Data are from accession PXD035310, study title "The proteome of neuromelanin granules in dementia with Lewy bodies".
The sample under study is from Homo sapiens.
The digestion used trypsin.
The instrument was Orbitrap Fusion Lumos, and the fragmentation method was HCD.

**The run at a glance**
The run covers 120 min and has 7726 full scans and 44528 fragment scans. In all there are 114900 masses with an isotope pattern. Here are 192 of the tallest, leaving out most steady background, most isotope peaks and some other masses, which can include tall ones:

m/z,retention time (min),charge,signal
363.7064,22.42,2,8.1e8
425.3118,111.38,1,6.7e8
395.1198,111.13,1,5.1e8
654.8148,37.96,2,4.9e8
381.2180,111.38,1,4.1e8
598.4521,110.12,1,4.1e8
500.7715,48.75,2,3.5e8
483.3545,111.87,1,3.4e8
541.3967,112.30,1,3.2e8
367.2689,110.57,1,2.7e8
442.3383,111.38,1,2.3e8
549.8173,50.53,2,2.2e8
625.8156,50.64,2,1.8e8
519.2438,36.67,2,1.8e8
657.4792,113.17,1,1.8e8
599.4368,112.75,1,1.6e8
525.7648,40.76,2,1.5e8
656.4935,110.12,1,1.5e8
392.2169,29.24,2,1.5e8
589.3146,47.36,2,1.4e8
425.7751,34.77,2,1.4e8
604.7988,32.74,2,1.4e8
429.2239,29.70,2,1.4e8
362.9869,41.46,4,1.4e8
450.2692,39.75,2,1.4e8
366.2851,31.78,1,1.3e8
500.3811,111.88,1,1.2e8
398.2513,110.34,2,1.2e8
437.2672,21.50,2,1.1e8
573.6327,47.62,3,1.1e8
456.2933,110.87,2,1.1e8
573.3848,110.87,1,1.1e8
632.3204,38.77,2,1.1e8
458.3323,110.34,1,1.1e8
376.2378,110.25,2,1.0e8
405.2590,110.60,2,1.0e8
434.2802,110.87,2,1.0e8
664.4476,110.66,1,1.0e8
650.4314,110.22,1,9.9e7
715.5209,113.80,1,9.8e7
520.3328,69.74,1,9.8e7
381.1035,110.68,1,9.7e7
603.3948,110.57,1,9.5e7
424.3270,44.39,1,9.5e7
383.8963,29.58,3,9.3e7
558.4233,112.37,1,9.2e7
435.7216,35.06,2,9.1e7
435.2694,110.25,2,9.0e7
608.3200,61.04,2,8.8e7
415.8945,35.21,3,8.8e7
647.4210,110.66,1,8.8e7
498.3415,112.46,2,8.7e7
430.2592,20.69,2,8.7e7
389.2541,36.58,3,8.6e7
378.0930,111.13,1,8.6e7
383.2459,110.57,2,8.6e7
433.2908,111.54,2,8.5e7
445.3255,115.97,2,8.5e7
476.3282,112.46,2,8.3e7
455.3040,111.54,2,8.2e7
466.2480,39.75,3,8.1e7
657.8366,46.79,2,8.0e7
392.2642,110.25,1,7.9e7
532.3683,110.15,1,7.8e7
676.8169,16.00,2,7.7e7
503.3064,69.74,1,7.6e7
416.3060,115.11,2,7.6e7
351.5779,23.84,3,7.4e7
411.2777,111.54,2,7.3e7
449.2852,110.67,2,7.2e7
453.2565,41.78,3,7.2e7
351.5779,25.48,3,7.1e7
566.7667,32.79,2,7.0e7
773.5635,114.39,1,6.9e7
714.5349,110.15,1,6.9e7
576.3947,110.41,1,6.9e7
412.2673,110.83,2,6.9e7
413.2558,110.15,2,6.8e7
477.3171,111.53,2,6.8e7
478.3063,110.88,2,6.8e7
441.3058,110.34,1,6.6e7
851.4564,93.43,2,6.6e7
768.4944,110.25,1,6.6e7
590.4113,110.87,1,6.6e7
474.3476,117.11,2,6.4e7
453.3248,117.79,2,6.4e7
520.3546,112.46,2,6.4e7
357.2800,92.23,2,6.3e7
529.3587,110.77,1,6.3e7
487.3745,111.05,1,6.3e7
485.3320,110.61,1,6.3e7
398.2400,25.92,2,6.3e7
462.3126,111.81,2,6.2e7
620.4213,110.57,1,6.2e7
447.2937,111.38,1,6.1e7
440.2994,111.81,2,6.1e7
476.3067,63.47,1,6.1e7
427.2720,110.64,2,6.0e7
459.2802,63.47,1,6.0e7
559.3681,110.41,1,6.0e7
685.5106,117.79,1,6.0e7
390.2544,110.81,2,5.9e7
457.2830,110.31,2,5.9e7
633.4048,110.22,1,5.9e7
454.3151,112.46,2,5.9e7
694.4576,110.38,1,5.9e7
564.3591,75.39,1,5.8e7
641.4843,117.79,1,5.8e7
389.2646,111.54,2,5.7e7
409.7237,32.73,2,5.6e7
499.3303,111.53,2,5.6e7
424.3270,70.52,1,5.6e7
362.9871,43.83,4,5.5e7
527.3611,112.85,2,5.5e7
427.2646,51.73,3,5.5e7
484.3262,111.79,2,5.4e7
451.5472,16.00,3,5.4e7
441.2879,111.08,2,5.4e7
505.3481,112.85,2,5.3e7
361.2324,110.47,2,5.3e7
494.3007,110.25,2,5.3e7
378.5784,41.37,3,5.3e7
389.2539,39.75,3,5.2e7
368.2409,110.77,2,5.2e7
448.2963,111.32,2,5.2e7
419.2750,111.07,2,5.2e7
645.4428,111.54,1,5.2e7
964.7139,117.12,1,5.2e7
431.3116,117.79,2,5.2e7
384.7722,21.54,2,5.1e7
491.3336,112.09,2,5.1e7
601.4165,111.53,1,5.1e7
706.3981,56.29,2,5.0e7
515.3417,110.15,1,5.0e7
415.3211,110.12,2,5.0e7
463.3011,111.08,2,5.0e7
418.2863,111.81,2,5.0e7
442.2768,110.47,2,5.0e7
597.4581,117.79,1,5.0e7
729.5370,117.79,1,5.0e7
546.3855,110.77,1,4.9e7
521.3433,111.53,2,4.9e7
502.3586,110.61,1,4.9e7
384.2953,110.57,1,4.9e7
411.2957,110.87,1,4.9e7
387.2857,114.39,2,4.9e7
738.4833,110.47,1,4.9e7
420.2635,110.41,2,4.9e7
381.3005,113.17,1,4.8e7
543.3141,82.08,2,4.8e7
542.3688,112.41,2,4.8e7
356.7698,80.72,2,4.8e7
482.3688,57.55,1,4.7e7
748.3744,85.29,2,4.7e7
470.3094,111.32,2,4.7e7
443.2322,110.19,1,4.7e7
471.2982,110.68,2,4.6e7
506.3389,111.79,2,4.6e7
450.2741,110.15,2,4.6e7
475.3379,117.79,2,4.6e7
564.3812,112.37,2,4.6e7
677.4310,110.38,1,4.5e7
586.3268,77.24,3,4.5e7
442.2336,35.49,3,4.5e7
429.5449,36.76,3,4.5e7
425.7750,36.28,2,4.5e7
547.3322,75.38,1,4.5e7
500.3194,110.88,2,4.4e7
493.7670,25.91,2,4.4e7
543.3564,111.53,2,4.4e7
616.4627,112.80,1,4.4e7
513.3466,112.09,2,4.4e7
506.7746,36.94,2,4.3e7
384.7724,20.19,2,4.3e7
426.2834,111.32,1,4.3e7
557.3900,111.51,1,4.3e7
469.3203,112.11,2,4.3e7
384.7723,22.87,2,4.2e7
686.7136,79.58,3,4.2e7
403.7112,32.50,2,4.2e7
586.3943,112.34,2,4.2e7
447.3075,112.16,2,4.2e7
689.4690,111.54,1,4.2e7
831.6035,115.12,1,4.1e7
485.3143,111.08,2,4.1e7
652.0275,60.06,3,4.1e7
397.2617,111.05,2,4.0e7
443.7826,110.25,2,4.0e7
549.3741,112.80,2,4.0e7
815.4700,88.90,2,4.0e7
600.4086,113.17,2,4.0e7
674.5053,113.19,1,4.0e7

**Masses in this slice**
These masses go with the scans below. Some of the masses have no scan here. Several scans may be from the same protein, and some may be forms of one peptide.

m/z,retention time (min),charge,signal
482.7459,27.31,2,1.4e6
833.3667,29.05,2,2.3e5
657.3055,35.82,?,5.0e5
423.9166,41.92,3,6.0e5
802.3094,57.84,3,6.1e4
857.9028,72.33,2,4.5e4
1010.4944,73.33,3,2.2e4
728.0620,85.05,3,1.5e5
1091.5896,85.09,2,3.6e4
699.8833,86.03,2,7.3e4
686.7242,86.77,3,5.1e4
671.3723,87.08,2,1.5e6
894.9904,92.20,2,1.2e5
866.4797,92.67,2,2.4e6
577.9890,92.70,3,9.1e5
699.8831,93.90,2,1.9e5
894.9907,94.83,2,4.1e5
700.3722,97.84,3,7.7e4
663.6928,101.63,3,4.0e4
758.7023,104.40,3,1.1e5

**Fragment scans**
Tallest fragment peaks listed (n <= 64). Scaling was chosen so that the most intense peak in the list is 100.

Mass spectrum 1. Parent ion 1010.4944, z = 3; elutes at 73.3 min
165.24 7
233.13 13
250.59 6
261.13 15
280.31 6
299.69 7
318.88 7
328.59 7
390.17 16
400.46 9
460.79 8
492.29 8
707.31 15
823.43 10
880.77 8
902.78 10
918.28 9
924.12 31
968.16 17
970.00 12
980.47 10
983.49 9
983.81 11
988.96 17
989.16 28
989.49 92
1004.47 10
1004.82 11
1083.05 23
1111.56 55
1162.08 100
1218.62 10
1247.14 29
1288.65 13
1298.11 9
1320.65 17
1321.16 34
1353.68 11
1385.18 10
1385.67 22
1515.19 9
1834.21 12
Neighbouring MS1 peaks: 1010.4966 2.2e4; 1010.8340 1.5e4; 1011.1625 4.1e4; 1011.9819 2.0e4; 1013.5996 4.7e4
Proposed sequence: M(+15.99)LEM(+15.99)GITGPEGHVLSRPEELEAEAVFR [highly likely, 90%]
From: Dihydropyrimidinase-related protein 3 (DPYSL3, Q14195)
Marked peaks: 492.29 = y4 | 823.43 = y14++ | 970.00 = y17++ | 1083.05 = y19++ | 1111.56 = y20++ | 1162.08 = y21++ | 1218.62 = y22++ | 1247.14 = y23++ | 1320.65 = y24++ | 880.77 = y24+++ | 1385.18 = y25++ | 261.13 = b2 | 390.17 = b3 | 707.31 = b6 | 1288.65 = y24-CH4SO++ | 233.13 = a2 | 989.16 = parent-CH4SO+++ | 1004.47 = parent-H2O+++ | 1004.82 = parent-NH3+++ | 989.49 = parent-CH4SO+++ M+1 | 1321.16 = y24++ M+1

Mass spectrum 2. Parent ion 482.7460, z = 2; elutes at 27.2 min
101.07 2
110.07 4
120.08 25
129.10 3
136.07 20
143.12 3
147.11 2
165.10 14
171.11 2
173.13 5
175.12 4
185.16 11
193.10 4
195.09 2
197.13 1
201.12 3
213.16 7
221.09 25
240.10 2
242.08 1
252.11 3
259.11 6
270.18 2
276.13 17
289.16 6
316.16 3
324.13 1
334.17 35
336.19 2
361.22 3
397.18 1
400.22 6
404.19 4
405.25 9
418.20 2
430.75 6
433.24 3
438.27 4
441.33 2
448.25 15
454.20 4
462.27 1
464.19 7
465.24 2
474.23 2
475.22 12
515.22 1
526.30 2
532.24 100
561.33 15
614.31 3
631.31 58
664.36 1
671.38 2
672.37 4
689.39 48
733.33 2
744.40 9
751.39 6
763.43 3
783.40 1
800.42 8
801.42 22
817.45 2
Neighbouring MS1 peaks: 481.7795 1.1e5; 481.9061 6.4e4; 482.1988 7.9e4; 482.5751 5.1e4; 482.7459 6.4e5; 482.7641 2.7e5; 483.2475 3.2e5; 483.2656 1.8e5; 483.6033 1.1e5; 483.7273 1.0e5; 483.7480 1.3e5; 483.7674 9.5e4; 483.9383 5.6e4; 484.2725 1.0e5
Proposed sequence: YGLVGGEGGR [almost certain, 99%]
From: Tenascin-R (TNR, Q92752)
Marked peaks: 175.12 = y1 | 418.20 = y4 | 475.22 = y5 | 532.24 = y6 | 631.31 = y7 | 316.16 = y7++ | 744.40 = y8 | 801.42 = y9 | 221.09 = b2 | 334.17 = b3 | 433.24 = b4 | 515.22 = y6-NH3 | 193.10 = a2 | 405.25 = a4 | 474.23 = parent-NH3++ | 143.12 = internal-GL-CO | 171.11 = internal-GL | 185.16 = internal-LV-CO | 213.16 = internal-LV | 270.18 = internal-GLV | 136.07 = Imm-Y

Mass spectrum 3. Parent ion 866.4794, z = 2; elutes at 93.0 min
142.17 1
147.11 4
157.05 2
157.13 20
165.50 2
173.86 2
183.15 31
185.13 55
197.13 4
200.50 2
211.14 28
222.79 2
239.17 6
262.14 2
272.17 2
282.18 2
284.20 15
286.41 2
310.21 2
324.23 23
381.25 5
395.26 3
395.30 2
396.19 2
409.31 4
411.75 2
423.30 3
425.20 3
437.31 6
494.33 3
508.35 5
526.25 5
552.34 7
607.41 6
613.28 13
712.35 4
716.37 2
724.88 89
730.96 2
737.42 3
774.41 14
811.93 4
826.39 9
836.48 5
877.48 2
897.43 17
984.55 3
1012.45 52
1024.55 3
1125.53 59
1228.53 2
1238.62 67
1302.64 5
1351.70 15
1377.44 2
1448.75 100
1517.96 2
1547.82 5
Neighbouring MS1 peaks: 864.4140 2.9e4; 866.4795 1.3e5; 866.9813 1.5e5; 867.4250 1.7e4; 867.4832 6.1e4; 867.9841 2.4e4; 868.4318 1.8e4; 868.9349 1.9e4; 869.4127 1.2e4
Proposed sequence: AIVPILLDANVSTYDK [almost certain, 99%]
From: Syntaxin-binding protein 1 (STXBP1, P61764)
Marked peaks: 147.11 = y1 | 262.14 = y2 | 425.20 = y3 | 526.25 = y4 | 613.28 = y5 | 712.35 = y6 | 826.39 = y7 | 897.43 = y8 | 1012.45 = y9 | 1125.53 = y10 | 1238.62 = y11 | 1351.70 = y12 | 1448.75 = y13 | 724.88 = y13++ | 1547.82 = y14 | 774.41 = y14++ | 185.13 = b2 | 284.20 = b3 | 381.25 = b4 | 494.33 = b5 | 607.41 = b6 | 716.37 = y13-NH3++ | 157.13 = a2 | 183.15 = internal-PI-CO | 197.13 = internal-VP | 211.14 = internal-PI | 310.21 = internal-IVP | 324.23 = internal-PIL | 423.30 = internal-IVPI | 437.31 = internal-PILL | 552.34 = internal-PILLD

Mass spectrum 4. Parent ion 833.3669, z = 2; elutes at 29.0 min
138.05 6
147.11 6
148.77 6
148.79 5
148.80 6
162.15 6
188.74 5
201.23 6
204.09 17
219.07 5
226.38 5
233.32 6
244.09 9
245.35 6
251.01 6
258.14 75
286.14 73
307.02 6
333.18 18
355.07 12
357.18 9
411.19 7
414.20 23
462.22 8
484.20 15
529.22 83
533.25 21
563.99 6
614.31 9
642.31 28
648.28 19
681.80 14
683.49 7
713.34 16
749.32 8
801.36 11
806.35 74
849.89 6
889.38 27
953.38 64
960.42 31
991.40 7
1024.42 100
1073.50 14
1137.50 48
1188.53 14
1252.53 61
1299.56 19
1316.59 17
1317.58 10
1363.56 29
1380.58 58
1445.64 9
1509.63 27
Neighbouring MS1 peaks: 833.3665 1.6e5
Proposed sequence: (+57.02)-VEQDLAM(+15.99)GTDAEGEK [highly likely, 85%]
From: Syntaxin-binding protein 1 (STXBP1, P61764)
Marked peaks: 147.11 = y1 | 333.18 = y3 | 462.22 = y4 | 533.25 = y5 | 648.28 = y6 | 749.32 = y7 | 806.35 = y8 | 953.38 = y9 | 1024.42 = y10 | 1137.50 = y11 | 1252.53 = y12 | 1380.58 = y13 | 1509.63 = y14 | 286.14 = b2 | 414.20 = b3 | 529.22 = b4 | 642.31 = b5 | 713.34 = b6 | 889.38 = y9-CH4SO | 960.42 = y10-CH4SO | 1073.50 = y11-CH4SO | 1188.53 = y12-CH4SO | 1316.59 = y13-CH4SO | 1363.56 = y13-NH3 | 681.80 = y13-H2O++ | 258.14 = a2 | 614.31 = a5 | 801.36 = parent-CH4SO++ | 244.09 = internal-QD | 357.18 = internal-QDL

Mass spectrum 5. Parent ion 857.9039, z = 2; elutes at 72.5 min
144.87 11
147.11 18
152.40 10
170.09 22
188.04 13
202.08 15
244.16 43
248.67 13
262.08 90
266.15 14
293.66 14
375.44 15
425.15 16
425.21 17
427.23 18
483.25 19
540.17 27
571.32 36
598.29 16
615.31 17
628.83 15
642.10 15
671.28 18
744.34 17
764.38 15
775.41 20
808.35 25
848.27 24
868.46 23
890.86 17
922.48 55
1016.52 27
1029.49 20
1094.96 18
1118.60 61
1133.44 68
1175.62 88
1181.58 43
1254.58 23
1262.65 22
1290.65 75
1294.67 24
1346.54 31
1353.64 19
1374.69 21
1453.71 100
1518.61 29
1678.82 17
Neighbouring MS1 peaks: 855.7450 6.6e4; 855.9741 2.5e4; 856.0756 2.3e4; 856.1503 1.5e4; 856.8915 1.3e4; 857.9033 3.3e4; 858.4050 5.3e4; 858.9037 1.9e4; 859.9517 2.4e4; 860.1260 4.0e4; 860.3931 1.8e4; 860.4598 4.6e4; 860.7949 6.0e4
Proposed sequence: (+57.02)-GM(+15.99)YDGPVFDLTTTPK [highly likely, 85%]
From: Dihydropyrimidinase-related protein 3 (DPYSL3, Q14195)
Marked peaks: 147.11 = y1 | 244.16 = y2 | 775.41 = y7 | 922.48 = y8 | 1118.60 = y10 | 1175.62 = y11 | 1290.65 = y12 | 1453.71 = y13 | 262.08 = b2 | 425.15 = b3 | 540.17 = b4

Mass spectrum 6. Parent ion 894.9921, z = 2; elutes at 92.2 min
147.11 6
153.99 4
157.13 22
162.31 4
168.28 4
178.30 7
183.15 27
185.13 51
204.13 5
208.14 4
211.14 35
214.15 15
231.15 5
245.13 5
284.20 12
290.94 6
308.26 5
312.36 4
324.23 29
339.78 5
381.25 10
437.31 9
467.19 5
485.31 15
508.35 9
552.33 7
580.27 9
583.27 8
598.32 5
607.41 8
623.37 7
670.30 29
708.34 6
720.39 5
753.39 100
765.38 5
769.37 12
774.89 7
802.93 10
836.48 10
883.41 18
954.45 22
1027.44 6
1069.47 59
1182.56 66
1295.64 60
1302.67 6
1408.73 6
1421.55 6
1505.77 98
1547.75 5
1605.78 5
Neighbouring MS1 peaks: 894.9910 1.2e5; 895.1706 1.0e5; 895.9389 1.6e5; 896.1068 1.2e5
Compared with scan 3, this peptide measures about 57.03 Da heavier. The peaks in common include scan 3's b2, b3, b4, b6 and y1. Shifted by that mass: that scan's y4 to 583.27, y5 to 670.30, y6 to 769.37, y7 to 883.41, y8 to 954.45.
Proposed sequence: AIVPILLDANVSTYD(+57.02)K [more likely than not, 65%] or AIVPILLDANVSTYDK(+57.02) [less likely, 10%]
From: Syntaxin-binding protein 1 (STXBP1, P61764), if the peptide is right
Marked peaks (top candidate): 147.11 = y1 | 583.27 = y4 | 670.30 = y5 | 769.37 = y6 | 883.41 = y7 | 954.45 = y8 | 1069.47 = y9 | 1182.56 = y10 | 1295.64 = y11 | 1408.73 = y12 | 1505.77 = y13 | 753.39 = y13++ | 802.93 = y14++ | 185.13 = b2 | 284.20 = b3 | 381.25 = b4 | 607.41 = b6 | 157.13 = a2 | 183.15 = internal-PI-CO | 211.14 = internal-PI | 324.23 = internal-PIL | 437.31 = internal-PILL | 552.33 = internal-PILLD | 623.37 = internal-PILLDA

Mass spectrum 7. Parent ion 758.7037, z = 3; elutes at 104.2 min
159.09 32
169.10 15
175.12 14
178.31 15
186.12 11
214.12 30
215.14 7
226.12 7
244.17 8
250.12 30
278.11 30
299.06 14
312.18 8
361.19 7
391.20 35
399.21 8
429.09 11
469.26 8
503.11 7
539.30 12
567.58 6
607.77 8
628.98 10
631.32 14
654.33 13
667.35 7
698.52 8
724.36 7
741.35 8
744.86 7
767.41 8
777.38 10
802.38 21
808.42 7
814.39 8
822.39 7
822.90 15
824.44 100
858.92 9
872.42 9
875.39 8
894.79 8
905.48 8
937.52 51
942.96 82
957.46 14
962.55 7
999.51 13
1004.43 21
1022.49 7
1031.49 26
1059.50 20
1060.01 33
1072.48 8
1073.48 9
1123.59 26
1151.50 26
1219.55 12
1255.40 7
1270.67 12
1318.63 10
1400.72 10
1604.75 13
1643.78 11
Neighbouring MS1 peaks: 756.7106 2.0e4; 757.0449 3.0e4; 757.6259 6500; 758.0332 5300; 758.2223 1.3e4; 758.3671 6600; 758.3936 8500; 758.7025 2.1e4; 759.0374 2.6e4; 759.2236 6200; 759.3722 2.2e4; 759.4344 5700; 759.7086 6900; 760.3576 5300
Proposed sequence: (+57.02)-VGFGNVEDEFWLGLDNIHR [highly likely, 90%]
From: Tenascin-R (TNR, Q92752)
Marked peaks: 175.12 = y1 | 312.18 = y2 | 539.30 = y4 | 654.33 = y5 | 767.41 = y6 | 824.44 = y7 | 937.52 = y8 | 469.26 = y8++ | 1123.59 = y9 | 1270.67 = y10 | 1643.78 = y13 | 822.39 = y13++ | 957.46 = y16++ | 1059.50 = y18++ | 214.12 = b2 | 361.19 = b3 | 631.32 = b6 | 875.39 = b8 | 1004.43 = b9 | 1151.50 = b10 | 1022.49 = y17-NH3++ | 186.12 = a2 | 159.09 = Imm-W | 1060.01 = y18++ M+1

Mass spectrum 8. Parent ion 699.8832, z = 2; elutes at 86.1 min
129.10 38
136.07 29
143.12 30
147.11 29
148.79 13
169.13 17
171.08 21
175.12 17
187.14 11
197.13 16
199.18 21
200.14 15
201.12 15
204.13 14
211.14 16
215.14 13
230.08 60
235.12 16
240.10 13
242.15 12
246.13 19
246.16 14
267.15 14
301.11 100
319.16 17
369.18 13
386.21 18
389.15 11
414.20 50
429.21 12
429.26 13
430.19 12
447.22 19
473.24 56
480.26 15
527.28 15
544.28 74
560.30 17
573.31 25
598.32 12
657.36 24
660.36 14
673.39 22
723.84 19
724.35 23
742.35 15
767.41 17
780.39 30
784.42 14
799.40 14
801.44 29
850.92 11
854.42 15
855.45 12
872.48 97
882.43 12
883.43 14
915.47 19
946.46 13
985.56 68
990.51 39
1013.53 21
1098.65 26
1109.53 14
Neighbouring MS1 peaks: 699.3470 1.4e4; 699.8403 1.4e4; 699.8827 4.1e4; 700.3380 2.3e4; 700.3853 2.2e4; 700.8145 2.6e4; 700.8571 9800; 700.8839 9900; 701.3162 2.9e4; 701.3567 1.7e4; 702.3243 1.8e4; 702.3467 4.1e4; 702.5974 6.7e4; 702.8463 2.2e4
Proposed sequence: DNALLAQLIQD(+57.02)K [more likely than not, 75%]
From: Syntaxin-binding protein 1 (STXBP1, P61764), if the peptide is right
Marked peaks: 147.11 = y1 | 319.16 = y2 | 447.22 = y3 | 560.30 = y4 | 673.39 = y5 | 801.44 = y6 | 872.48 = y7 | 985.56 = y8 | 1098.65 = y9 | 230.08 = b2 | 301.11 = b3 | 414.20 = b4 | 527.28 = b5 | 598.32 = b6 | 129.10 = y1-H2O | 429.21 = y3-H2O | 430.19 = y3-NH3 | 784.42 = y6-NH3 | 855.45 = y7-NH3 | 242.15 = internal-QL

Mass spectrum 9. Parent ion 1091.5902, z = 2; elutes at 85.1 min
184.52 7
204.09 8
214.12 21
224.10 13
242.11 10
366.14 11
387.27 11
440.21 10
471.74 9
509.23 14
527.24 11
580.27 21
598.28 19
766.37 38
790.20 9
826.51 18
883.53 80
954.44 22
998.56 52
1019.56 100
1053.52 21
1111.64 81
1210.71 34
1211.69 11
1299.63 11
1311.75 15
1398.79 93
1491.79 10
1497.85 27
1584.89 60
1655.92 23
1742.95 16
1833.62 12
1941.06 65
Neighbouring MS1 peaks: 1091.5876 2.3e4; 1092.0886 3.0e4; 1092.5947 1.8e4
Proposed sequence: (+57.02)-SPPTSASVSTVIDGPTQILVR [highly likely, 85%]
From: Tenascin-R (TNR, Q92752)
Marked peaks: 387.27 = y3 | 826.51 = y7 | 883.53 = y8 | 998.56 = y9 | 1111.64 = y10 | 1210.71 = y11 | 1311.75 = y12 | 1398.79 = y13 | 1497.85 = y14 | 1584.89 = y15 | 1655.92 = y16 | 1742.95 = y17 | 1941.06 = y19 | 1019.56 = y20++ | 242.11 = b2 | 440.21 = b4 | 527.24 = b5 | 598.28 = b6 | 1299.63 = b13 | 224.10 = b2-H2O | 509.23 = b5-H2O | 580.27 = b6-H2O | 766.37 = b8-H2O | 954.44 = b10-H2O | 1053.52 = b11-H2O | 214.12 = a2

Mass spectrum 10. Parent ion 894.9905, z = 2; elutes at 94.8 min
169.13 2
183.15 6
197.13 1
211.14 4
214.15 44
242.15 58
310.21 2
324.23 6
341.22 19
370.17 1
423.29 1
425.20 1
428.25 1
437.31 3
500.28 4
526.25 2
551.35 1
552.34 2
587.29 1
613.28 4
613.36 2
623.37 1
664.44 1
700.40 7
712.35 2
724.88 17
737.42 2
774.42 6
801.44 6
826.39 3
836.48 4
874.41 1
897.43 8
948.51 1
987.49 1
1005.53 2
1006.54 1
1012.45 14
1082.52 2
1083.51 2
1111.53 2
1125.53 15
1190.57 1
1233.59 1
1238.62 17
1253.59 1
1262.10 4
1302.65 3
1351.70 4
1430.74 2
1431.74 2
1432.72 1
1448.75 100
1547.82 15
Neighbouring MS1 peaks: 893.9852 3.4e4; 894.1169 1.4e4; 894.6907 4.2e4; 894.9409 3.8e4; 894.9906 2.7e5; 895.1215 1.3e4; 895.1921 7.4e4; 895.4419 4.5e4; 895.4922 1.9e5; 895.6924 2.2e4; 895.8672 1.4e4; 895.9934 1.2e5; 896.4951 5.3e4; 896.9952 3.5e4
Compared with scan 3, the neutral mass is about 57.02 Da heavier. Shared peaks include that scan's y9, y10, y11, y12, y13, y13++, y14 and y14++. Moved by the same mass: that scan's b2 to 242.15, b3 to 341.22, b5 to 551.35, b6 to 664.44.
Proposed sequence: (+57.02)-AIVPILLDANVSTYDK [more likely than not, 70%]
From: Syntaxin-binding protein 1 (STXBP1, P61764), if the peptide is right
Marked peaks: 425.20 = y3 | 526.25 = y4 | 613.28 = y5 | 712.35 = y6 | 826.39 = y7 | 897.43 = y8 | 1012.45 = y9 | 1125.53 = y10 | 1238.62 = y11 | 1351.70 = y12 | 1448.75 = y13 | 724.88 = y13++ | 1547.82 = y14 | 774.42 = y14++ | 242.15 = b2 | 341.22 = b3 | 551.35 = b5 | 664.44 = b6 | 1430.74 = y13-H2O | 214.15 = a2 | 169.13 = internal-VP-CO | 183.15 = internal-PI-CO | 197.13 = internal-VP | 211.14 = internal-PI | 310.21 = internal-IVP | 324.23 = internal-PIL | 423.29 = internal-IVPI | 437.31 = internal-PILL | 552.34 = internal-PILLD | 623.37 = internal-PILLDA | 1431.74 = y13-H2O M+1

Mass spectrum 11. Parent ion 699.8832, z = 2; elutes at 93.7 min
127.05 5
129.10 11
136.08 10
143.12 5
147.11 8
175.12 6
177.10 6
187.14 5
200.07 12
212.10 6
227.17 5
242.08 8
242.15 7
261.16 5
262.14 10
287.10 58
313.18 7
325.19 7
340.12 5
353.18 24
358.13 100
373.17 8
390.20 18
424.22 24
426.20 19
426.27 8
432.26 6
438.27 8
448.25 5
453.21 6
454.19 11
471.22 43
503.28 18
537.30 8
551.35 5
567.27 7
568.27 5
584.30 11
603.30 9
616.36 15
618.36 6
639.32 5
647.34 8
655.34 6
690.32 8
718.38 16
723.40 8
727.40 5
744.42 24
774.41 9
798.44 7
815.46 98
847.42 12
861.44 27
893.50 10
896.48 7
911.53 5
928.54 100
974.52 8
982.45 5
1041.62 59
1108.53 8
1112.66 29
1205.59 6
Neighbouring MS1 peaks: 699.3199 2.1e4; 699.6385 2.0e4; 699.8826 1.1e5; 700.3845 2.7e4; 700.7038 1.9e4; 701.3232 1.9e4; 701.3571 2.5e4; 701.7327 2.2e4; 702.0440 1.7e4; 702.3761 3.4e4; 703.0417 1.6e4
Proposed sequence: (+57.02)-DNALLAQLIQDK [about even, 55%] or D(+57.02)NALLAQLIQDK [less likely, 15%]
From: Syntaxin-binding protein 1 (STXBP1, P61764), if the peptide is right
Marked peaks (top candidate): 147.11 = y1 | 262.14 = y2 | 390.20 = y3 | 503.28 = y4 | 616.36 = y5 | 744.42 = y6 | 815.46 = y7 | 928.54 = y8 | 1041.62 = y9 | 1112.66 = y10 | 287.10 = b2 | 358.13 = b3 | 471.22 = b4 | 584.30 = b5 | 655.34 = b6 | 896.48 = b8 | 129.10 = y1-H2O | 373.17 = y3-NH3 | 727.40 = y6-NH3 | 340.12 = b3-H2O | 453.21 = b4-H2O | 454.19 = b4-NH3 | 567.27 = b5-NH3 | 227.17 = internal-LL | 242.15 = internal-QL | 313.18 = internal-LAQ | 426.27 = internal-LLAQ

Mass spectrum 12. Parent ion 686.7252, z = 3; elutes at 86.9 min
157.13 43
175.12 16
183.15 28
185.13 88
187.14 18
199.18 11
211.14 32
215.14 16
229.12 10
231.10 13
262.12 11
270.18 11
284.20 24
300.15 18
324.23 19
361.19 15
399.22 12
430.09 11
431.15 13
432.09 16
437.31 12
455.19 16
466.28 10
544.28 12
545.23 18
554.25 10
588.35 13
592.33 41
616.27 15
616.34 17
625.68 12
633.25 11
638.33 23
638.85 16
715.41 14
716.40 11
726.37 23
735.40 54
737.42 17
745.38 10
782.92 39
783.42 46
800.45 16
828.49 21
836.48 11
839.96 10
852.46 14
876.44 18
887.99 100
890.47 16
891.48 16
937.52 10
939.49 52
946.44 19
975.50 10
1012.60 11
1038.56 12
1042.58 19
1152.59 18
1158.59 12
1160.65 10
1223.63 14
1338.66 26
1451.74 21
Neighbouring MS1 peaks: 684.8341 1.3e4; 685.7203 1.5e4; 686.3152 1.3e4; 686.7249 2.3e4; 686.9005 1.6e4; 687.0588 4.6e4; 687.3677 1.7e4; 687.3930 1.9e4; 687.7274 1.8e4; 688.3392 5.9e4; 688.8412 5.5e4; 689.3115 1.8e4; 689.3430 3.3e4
Proposed sequence: AIVPILLDANVSTYDK(+57.02)IR [about even, 40%] or AIVPILLDANVSTYD(+57.02)KIR [less likely, 35%]
From: Syntaxin-binding protein 1 (STXBP1, P61764), if the peptide is right
Marked peaks (top candidate): 175.12 = y1 | 588.35 = y4 | 852.46 = y6 | 939.49 = y7 | 1038.56 = y8 | 1152.59 = y9 | 1223.63 = y10 | 1338.66 = y11 | 1451.74 = y12 | 726.37 = y12++ | 782.92 = y13++ | 887.99 = y15++ | 592.33 = y15+++ | 937.52 = y16++ | 185.13 = b2 | 284.20 = b3 | 157.13 = a2 | 300.15 = internal-LDA | 324.23 = internal-PIL | 437.31 = internal-PILL | 783.42 = y13++ M+1

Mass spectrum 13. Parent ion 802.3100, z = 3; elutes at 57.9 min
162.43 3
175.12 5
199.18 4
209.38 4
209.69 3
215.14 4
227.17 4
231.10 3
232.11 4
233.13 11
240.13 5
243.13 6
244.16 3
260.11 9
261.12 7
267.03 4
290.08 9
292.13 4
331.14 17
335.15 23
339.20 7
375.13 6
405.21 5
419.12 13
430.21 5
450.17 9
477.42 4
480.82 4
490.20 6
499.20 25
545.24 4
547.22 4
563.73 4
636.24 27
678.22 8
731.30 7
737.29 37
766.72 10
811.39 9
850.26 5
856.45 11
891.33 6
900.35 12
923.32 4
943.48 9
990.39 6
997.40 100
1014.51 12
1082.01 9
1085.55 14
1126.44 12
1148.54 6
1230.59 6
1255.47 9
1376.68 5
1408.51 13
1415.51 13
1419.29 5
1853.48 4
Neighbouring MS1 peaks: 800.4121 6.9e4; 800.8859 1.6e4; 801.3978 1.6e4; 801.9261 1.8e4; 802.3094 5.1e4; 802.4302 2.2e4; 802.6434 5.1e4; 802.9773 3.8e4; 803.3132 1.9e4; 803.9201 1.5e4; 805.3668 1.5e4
Proposed sequence: GLC(+57.02)VDGEC(+57.02)VC(+57.02)EEPYTGEDC(+57.02)R [almost certain, 99%]
From: Tenascin-R (TNR, Q92752)
Marked peaks: 175.12 = y1 | 335.15 = y2 | 450.17 = y3 | 636.24 = y5 | 737.29 = y6 | 900.35 = y7 | 997.40 = y8 | 499.20 = y8++ | 1126.44 = y9 | 563.73 = y9++ | 1255.47 = y10 | 1415.51 = y11 | 331.14 = b3 | 430.21 = b4 | 545.24 = b5 | 731.30 = b7 | 891.33 = b8 | 990.39 = b9 | 1408.51 = b12 | 490.20 = y8-H2O++ | 232.11 = internal-C(+57.02)V-CO | 233.13 = internal-PY-CO | 260.11 = internal-C(+57.02)V | 261.12 = internal-PY | 290.08 = internal-EC(+57.02) | 375.13 = internal-C(+57.02)VD | 419.12 = internal-C(+57.02)EE

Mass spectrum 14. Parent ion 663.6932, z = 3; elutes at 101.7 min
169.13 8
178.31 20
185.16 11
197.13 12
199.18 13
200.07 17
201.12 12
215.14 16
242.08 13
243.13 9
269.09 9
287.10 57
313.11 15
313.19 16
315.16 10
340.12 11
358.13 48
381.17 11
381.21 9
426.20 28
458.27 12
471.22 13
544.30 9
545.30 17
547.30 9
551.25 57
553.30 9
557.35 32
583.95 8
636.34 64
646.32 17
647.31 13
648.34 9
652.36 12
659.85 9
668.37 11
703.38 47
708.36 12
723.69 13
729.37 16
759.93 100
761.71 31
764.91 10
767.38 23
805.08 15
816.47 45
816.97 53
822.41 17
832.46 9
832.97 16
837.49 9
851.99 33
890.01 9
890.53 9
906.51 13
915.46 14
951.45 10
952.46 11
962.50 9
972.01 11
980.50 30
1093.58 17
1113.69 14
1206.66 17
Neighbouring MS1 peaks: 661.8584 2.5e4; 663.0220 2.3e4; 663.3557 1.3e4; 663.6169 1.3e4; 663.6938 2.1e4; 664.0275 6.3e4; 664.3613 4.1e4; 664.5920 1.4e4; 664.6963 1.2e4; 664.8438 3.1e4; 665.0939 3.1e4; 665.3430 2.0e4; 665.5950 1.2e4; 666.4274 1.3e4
Proposed sequence: (+57.02)-DNALLAQLIQDKLDAYK [about even, 45%] or D(+57.02)NALLAQLIQDKLDAYK [less likely, 20%]
From: Syntaxin-binding protein 1 (STXBP1, P61764), if the peptide is right
Marked peaks (top candidate): 381.21 = y3 | 980.50 = y8 | 1093.58 = y9 | 1206.66 = y10 | 703.38 = y12++ | 759.93 = y13++ | 816.47 = y14++ | 851.99 = y15++ | 287.10 = b2 | 358.13 = b3 | 471.22 = b4 | 962.50 = y8-H2O | 269.09 = b2-H2O | 340.12 = b3-H2O | 313.19 = internal-LAQ | 816.97 = y14++ M+1

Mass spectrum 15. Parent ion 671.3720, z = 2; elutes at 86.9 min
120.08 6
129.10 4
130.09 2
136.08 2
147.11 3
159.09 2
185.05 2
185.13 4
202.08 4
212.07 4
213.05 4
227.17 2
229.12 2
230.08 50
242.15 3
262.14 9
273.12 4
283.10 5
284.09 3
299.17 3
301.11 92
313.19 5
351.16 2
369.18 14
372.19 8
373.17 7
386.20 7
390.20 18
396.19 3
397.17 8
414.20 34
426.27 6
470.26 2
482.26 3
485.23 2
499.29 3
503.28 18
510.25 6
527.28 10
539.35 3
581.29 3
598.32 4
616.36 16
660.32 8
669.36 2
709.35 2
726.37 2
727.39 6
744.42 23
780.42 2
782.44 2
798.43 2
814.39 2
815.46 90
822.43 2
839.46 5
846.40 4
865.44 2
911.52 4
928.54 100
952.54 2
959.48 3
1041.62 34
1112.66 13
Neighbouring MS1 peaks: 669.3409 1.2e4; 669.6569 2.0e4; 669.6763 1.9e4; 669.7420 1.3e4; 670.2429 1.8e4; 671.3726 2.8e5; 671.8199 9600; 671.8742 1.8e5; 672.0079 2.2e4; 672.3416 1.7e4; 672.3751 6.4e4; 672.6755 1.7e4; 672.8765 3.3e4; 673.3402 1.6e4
Proposed sequence: DNALLAQLIQDK [almost certain, 99%]
From: Syntaxin-binding protein 1 (STXBP1, P61764)
Marked peaks: 147.11 = y1 | 262.14 = y2 | 390.20 = y3 | 503.28 = y4 | 616.36 = y5 | 744.42 = y6 | 815.46 = y7 | 928.54 = y8 | 1041.62 = y9 | 1112.66 = y10 | 230.08 = b2 | 301.11 = b3 | 414.20 = b4 | 527.28 = b5 | 598.32 = b6 | 726.37 = b7 | 839.46 = b8 | 952.54 = b9 | 129.10 = y1-H2O | 130.09 = y1-NH3 | 372.19 = y3-H2O | 373.17 = y3-NH3 | 727.39 = y6-NH3 | 798.43 = y7-NH3 | 911.52 = y8-NH3 | 212.07 = b2-H2O | 213.05 = b2-NH3 | 283.10 = b3-H2O | 284.09 = b3-NH3 | 396.19 = b4-H2O | 397.17 = b4-NH3 | 510.25 = b5-NH3 | 581.29 = b6-NH3 | 709.35 = b7-NH3 | 822.43 = b8-NH3 | 202.08 = a2 | 273.12 = a3 | 386.20 = a4 | 499.29 = a5 | 185.13 = internal-AL | 227.17 = internal-LL | 242.15 = internal-QL | 299.17 = internal-NAL | 313.19 = internal-LAQ | 426.27 = internal-LLAQ | 470.26 = internal-LIQD
Likely co-fragmented peptide: VELSEQQLQLWPSDVDK/3 at m/z 672.01, with 229.12 = b2 | 660.32 = y6 | 814.39 = b7 | 846.40 = y7 | 959.48 = y8

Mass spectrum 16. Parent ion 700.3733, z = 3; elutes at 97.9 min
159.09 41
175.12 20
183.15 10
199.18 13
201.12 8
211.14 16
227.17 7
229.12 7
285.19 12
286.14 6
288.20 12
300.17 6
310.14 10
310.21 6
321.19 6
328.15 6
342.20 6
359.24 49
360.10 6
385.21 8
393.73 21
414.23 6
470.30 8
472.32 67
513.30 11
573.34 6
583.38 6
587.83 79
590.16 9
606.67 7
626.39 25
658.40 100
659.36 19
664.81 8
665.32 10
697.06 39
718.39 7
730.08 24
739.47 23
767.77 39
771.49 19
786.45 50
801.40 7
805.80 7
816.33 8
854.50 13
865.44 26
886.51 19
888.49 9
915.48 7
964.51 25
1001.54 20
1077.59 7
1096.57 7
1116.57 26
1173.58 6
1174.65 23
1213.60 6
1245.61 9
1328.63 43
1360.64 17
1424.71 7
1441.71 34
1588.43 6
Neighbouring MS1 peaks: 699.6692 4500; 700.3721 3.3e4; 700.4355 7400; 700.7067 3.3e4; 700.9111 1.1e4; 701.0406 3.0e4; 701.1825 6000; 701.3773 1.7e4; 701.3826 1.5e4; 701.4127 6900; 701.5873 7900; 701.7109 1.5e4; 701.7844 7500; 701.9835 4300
Proposed sequence: (+57.02)-VKEVLLDEDDDLWIALR [less likely, 35%] or VK(+57.02)EVLLDEDDDLWIALR [less likely, 30%]
From: Syntaxin-binding protein 1 (STXBP1, P61764), if the peptide is right
Marked peaks (top candidate): 175.12 = y1 | 288.20 = y2 | 359.24 = y3 | 472.32 = y4 | 658.40 = y5 | 771.49 = y6 | 886.51 = y7 | 1001.54 = y8 | 1116.57 = y9 | 1245.61 = y10 | 1360.64 = y11 | 285.19 = b2 | 414.23 = b3 | 513.30 = b4 | 626.39 = b5 | 739.47 = b6 | 854.50 = b7 | 1213.60 = b10 | 1328.63 = b11 | 664.81 = b11++ | 1441.71 = b12 | 321.19 = y5-NH3++ | 199.18 = internal-LL-CO | 201.12 = internal-EV-CO | 227.17 = internal-LL | 229.12 = internal-EV | 300.17 = internal-LW | 342.20 = internal-EVL | 360.10 = internal-DED | 470.30 = internal-KEVL | 159.09 = Imm-W | 665.32 = b11++ M+1

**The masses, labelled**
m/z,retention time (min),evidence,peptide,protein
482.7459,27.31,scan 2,YGLVGGEGGR,TNR
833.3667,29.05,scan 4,(+57.02)-VEQDLAM(+15.99)GTDAEGEK,STXBP1
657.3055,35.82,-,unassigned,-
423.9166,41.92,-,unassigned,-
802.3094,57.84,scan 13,GLC(+57.02)VDGEC(+57.02)VC(+57.02)EEPYTGEDC(+57.02)R,TNR
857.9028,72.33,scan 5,(+57.02)-GM(+15.99)YDGPVFDLTTTPK,DPYSL3
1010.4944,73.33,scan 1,M(+15.99)LEM(+15.99)GITGPEGHVLSRPEELEAEAVFR,DPYSL3
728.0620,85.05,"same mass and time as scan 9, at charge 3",(+57.02)-SPPTSASVSTVIDGPTQILVR,TNR
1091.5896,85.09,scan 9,(+57.02)-SPPTSASVSTVIDGPTQILVR,TNR
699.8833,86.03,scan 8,DNALLAQLIQD(+57.02)K (uncertain),"STXBP1, if the peptide is right"
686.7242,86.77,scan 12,AIVPILLDANVSTYDK(+57.02)IR (only a guess),"STXBP1, if the peptide is right"
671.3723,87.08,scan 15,DNALLAQLIQDK,STXBP1
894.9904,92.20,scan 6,AIVPILLDANVSTYD(+57.02)K (uncertain),"STXBP1, if the peptide is right"
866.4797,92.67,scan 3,AIVPILLDANVSTYDK,STXBP1
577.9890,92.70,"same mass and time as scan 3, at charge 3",AIVPILLDANVSTYDK,STXBP1
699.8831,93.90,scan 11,(+57.02)-DNALLAQLIQDK (uncertain),"STXBP1, if the peptide is right"
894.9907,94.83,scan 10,(+57.02)-AIVPILLDANVSTYDK (uncertain),"STXBP1, if the peptide is right"
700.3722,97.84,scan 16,(+57.02)-VKEVLLDEDDDLWIALR (only a guess),"STXBP1, if the peptide is right"
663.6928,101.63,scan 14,(+57.02)-DNALLAQLIQDKLDAYK (only a guess),"STXBP1, if the peptide is right"
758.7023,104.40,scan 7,(+57.02)-VGFGNVEDEFWLGLDNIHR,TNR

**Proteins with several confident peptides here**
- Scans 1 and 5: 2 peptides of Dihydropyrimidinase-related protein 3 (DPYSL3, Q14195). These scans cover residues 212-238 and 497-511 of its 570 residues.
- Scans 2, 7, 9 and 13: 4 peptides of Tenascin-R (TNR, Q92752). These scans cover residues 243-262, 493-513, 538-547 and 1199-1217 of its 1358 residues.
- Scans 3, 4 and 15: 3 peptides of Syntaxin-binding protein 1 (STXBP1, P61764). These scans cover residues 197-208, 368-382 and 389-404 of its 594 residues. Scans 6, 8, 10, 11, 12, 14 and 16 may belong here too.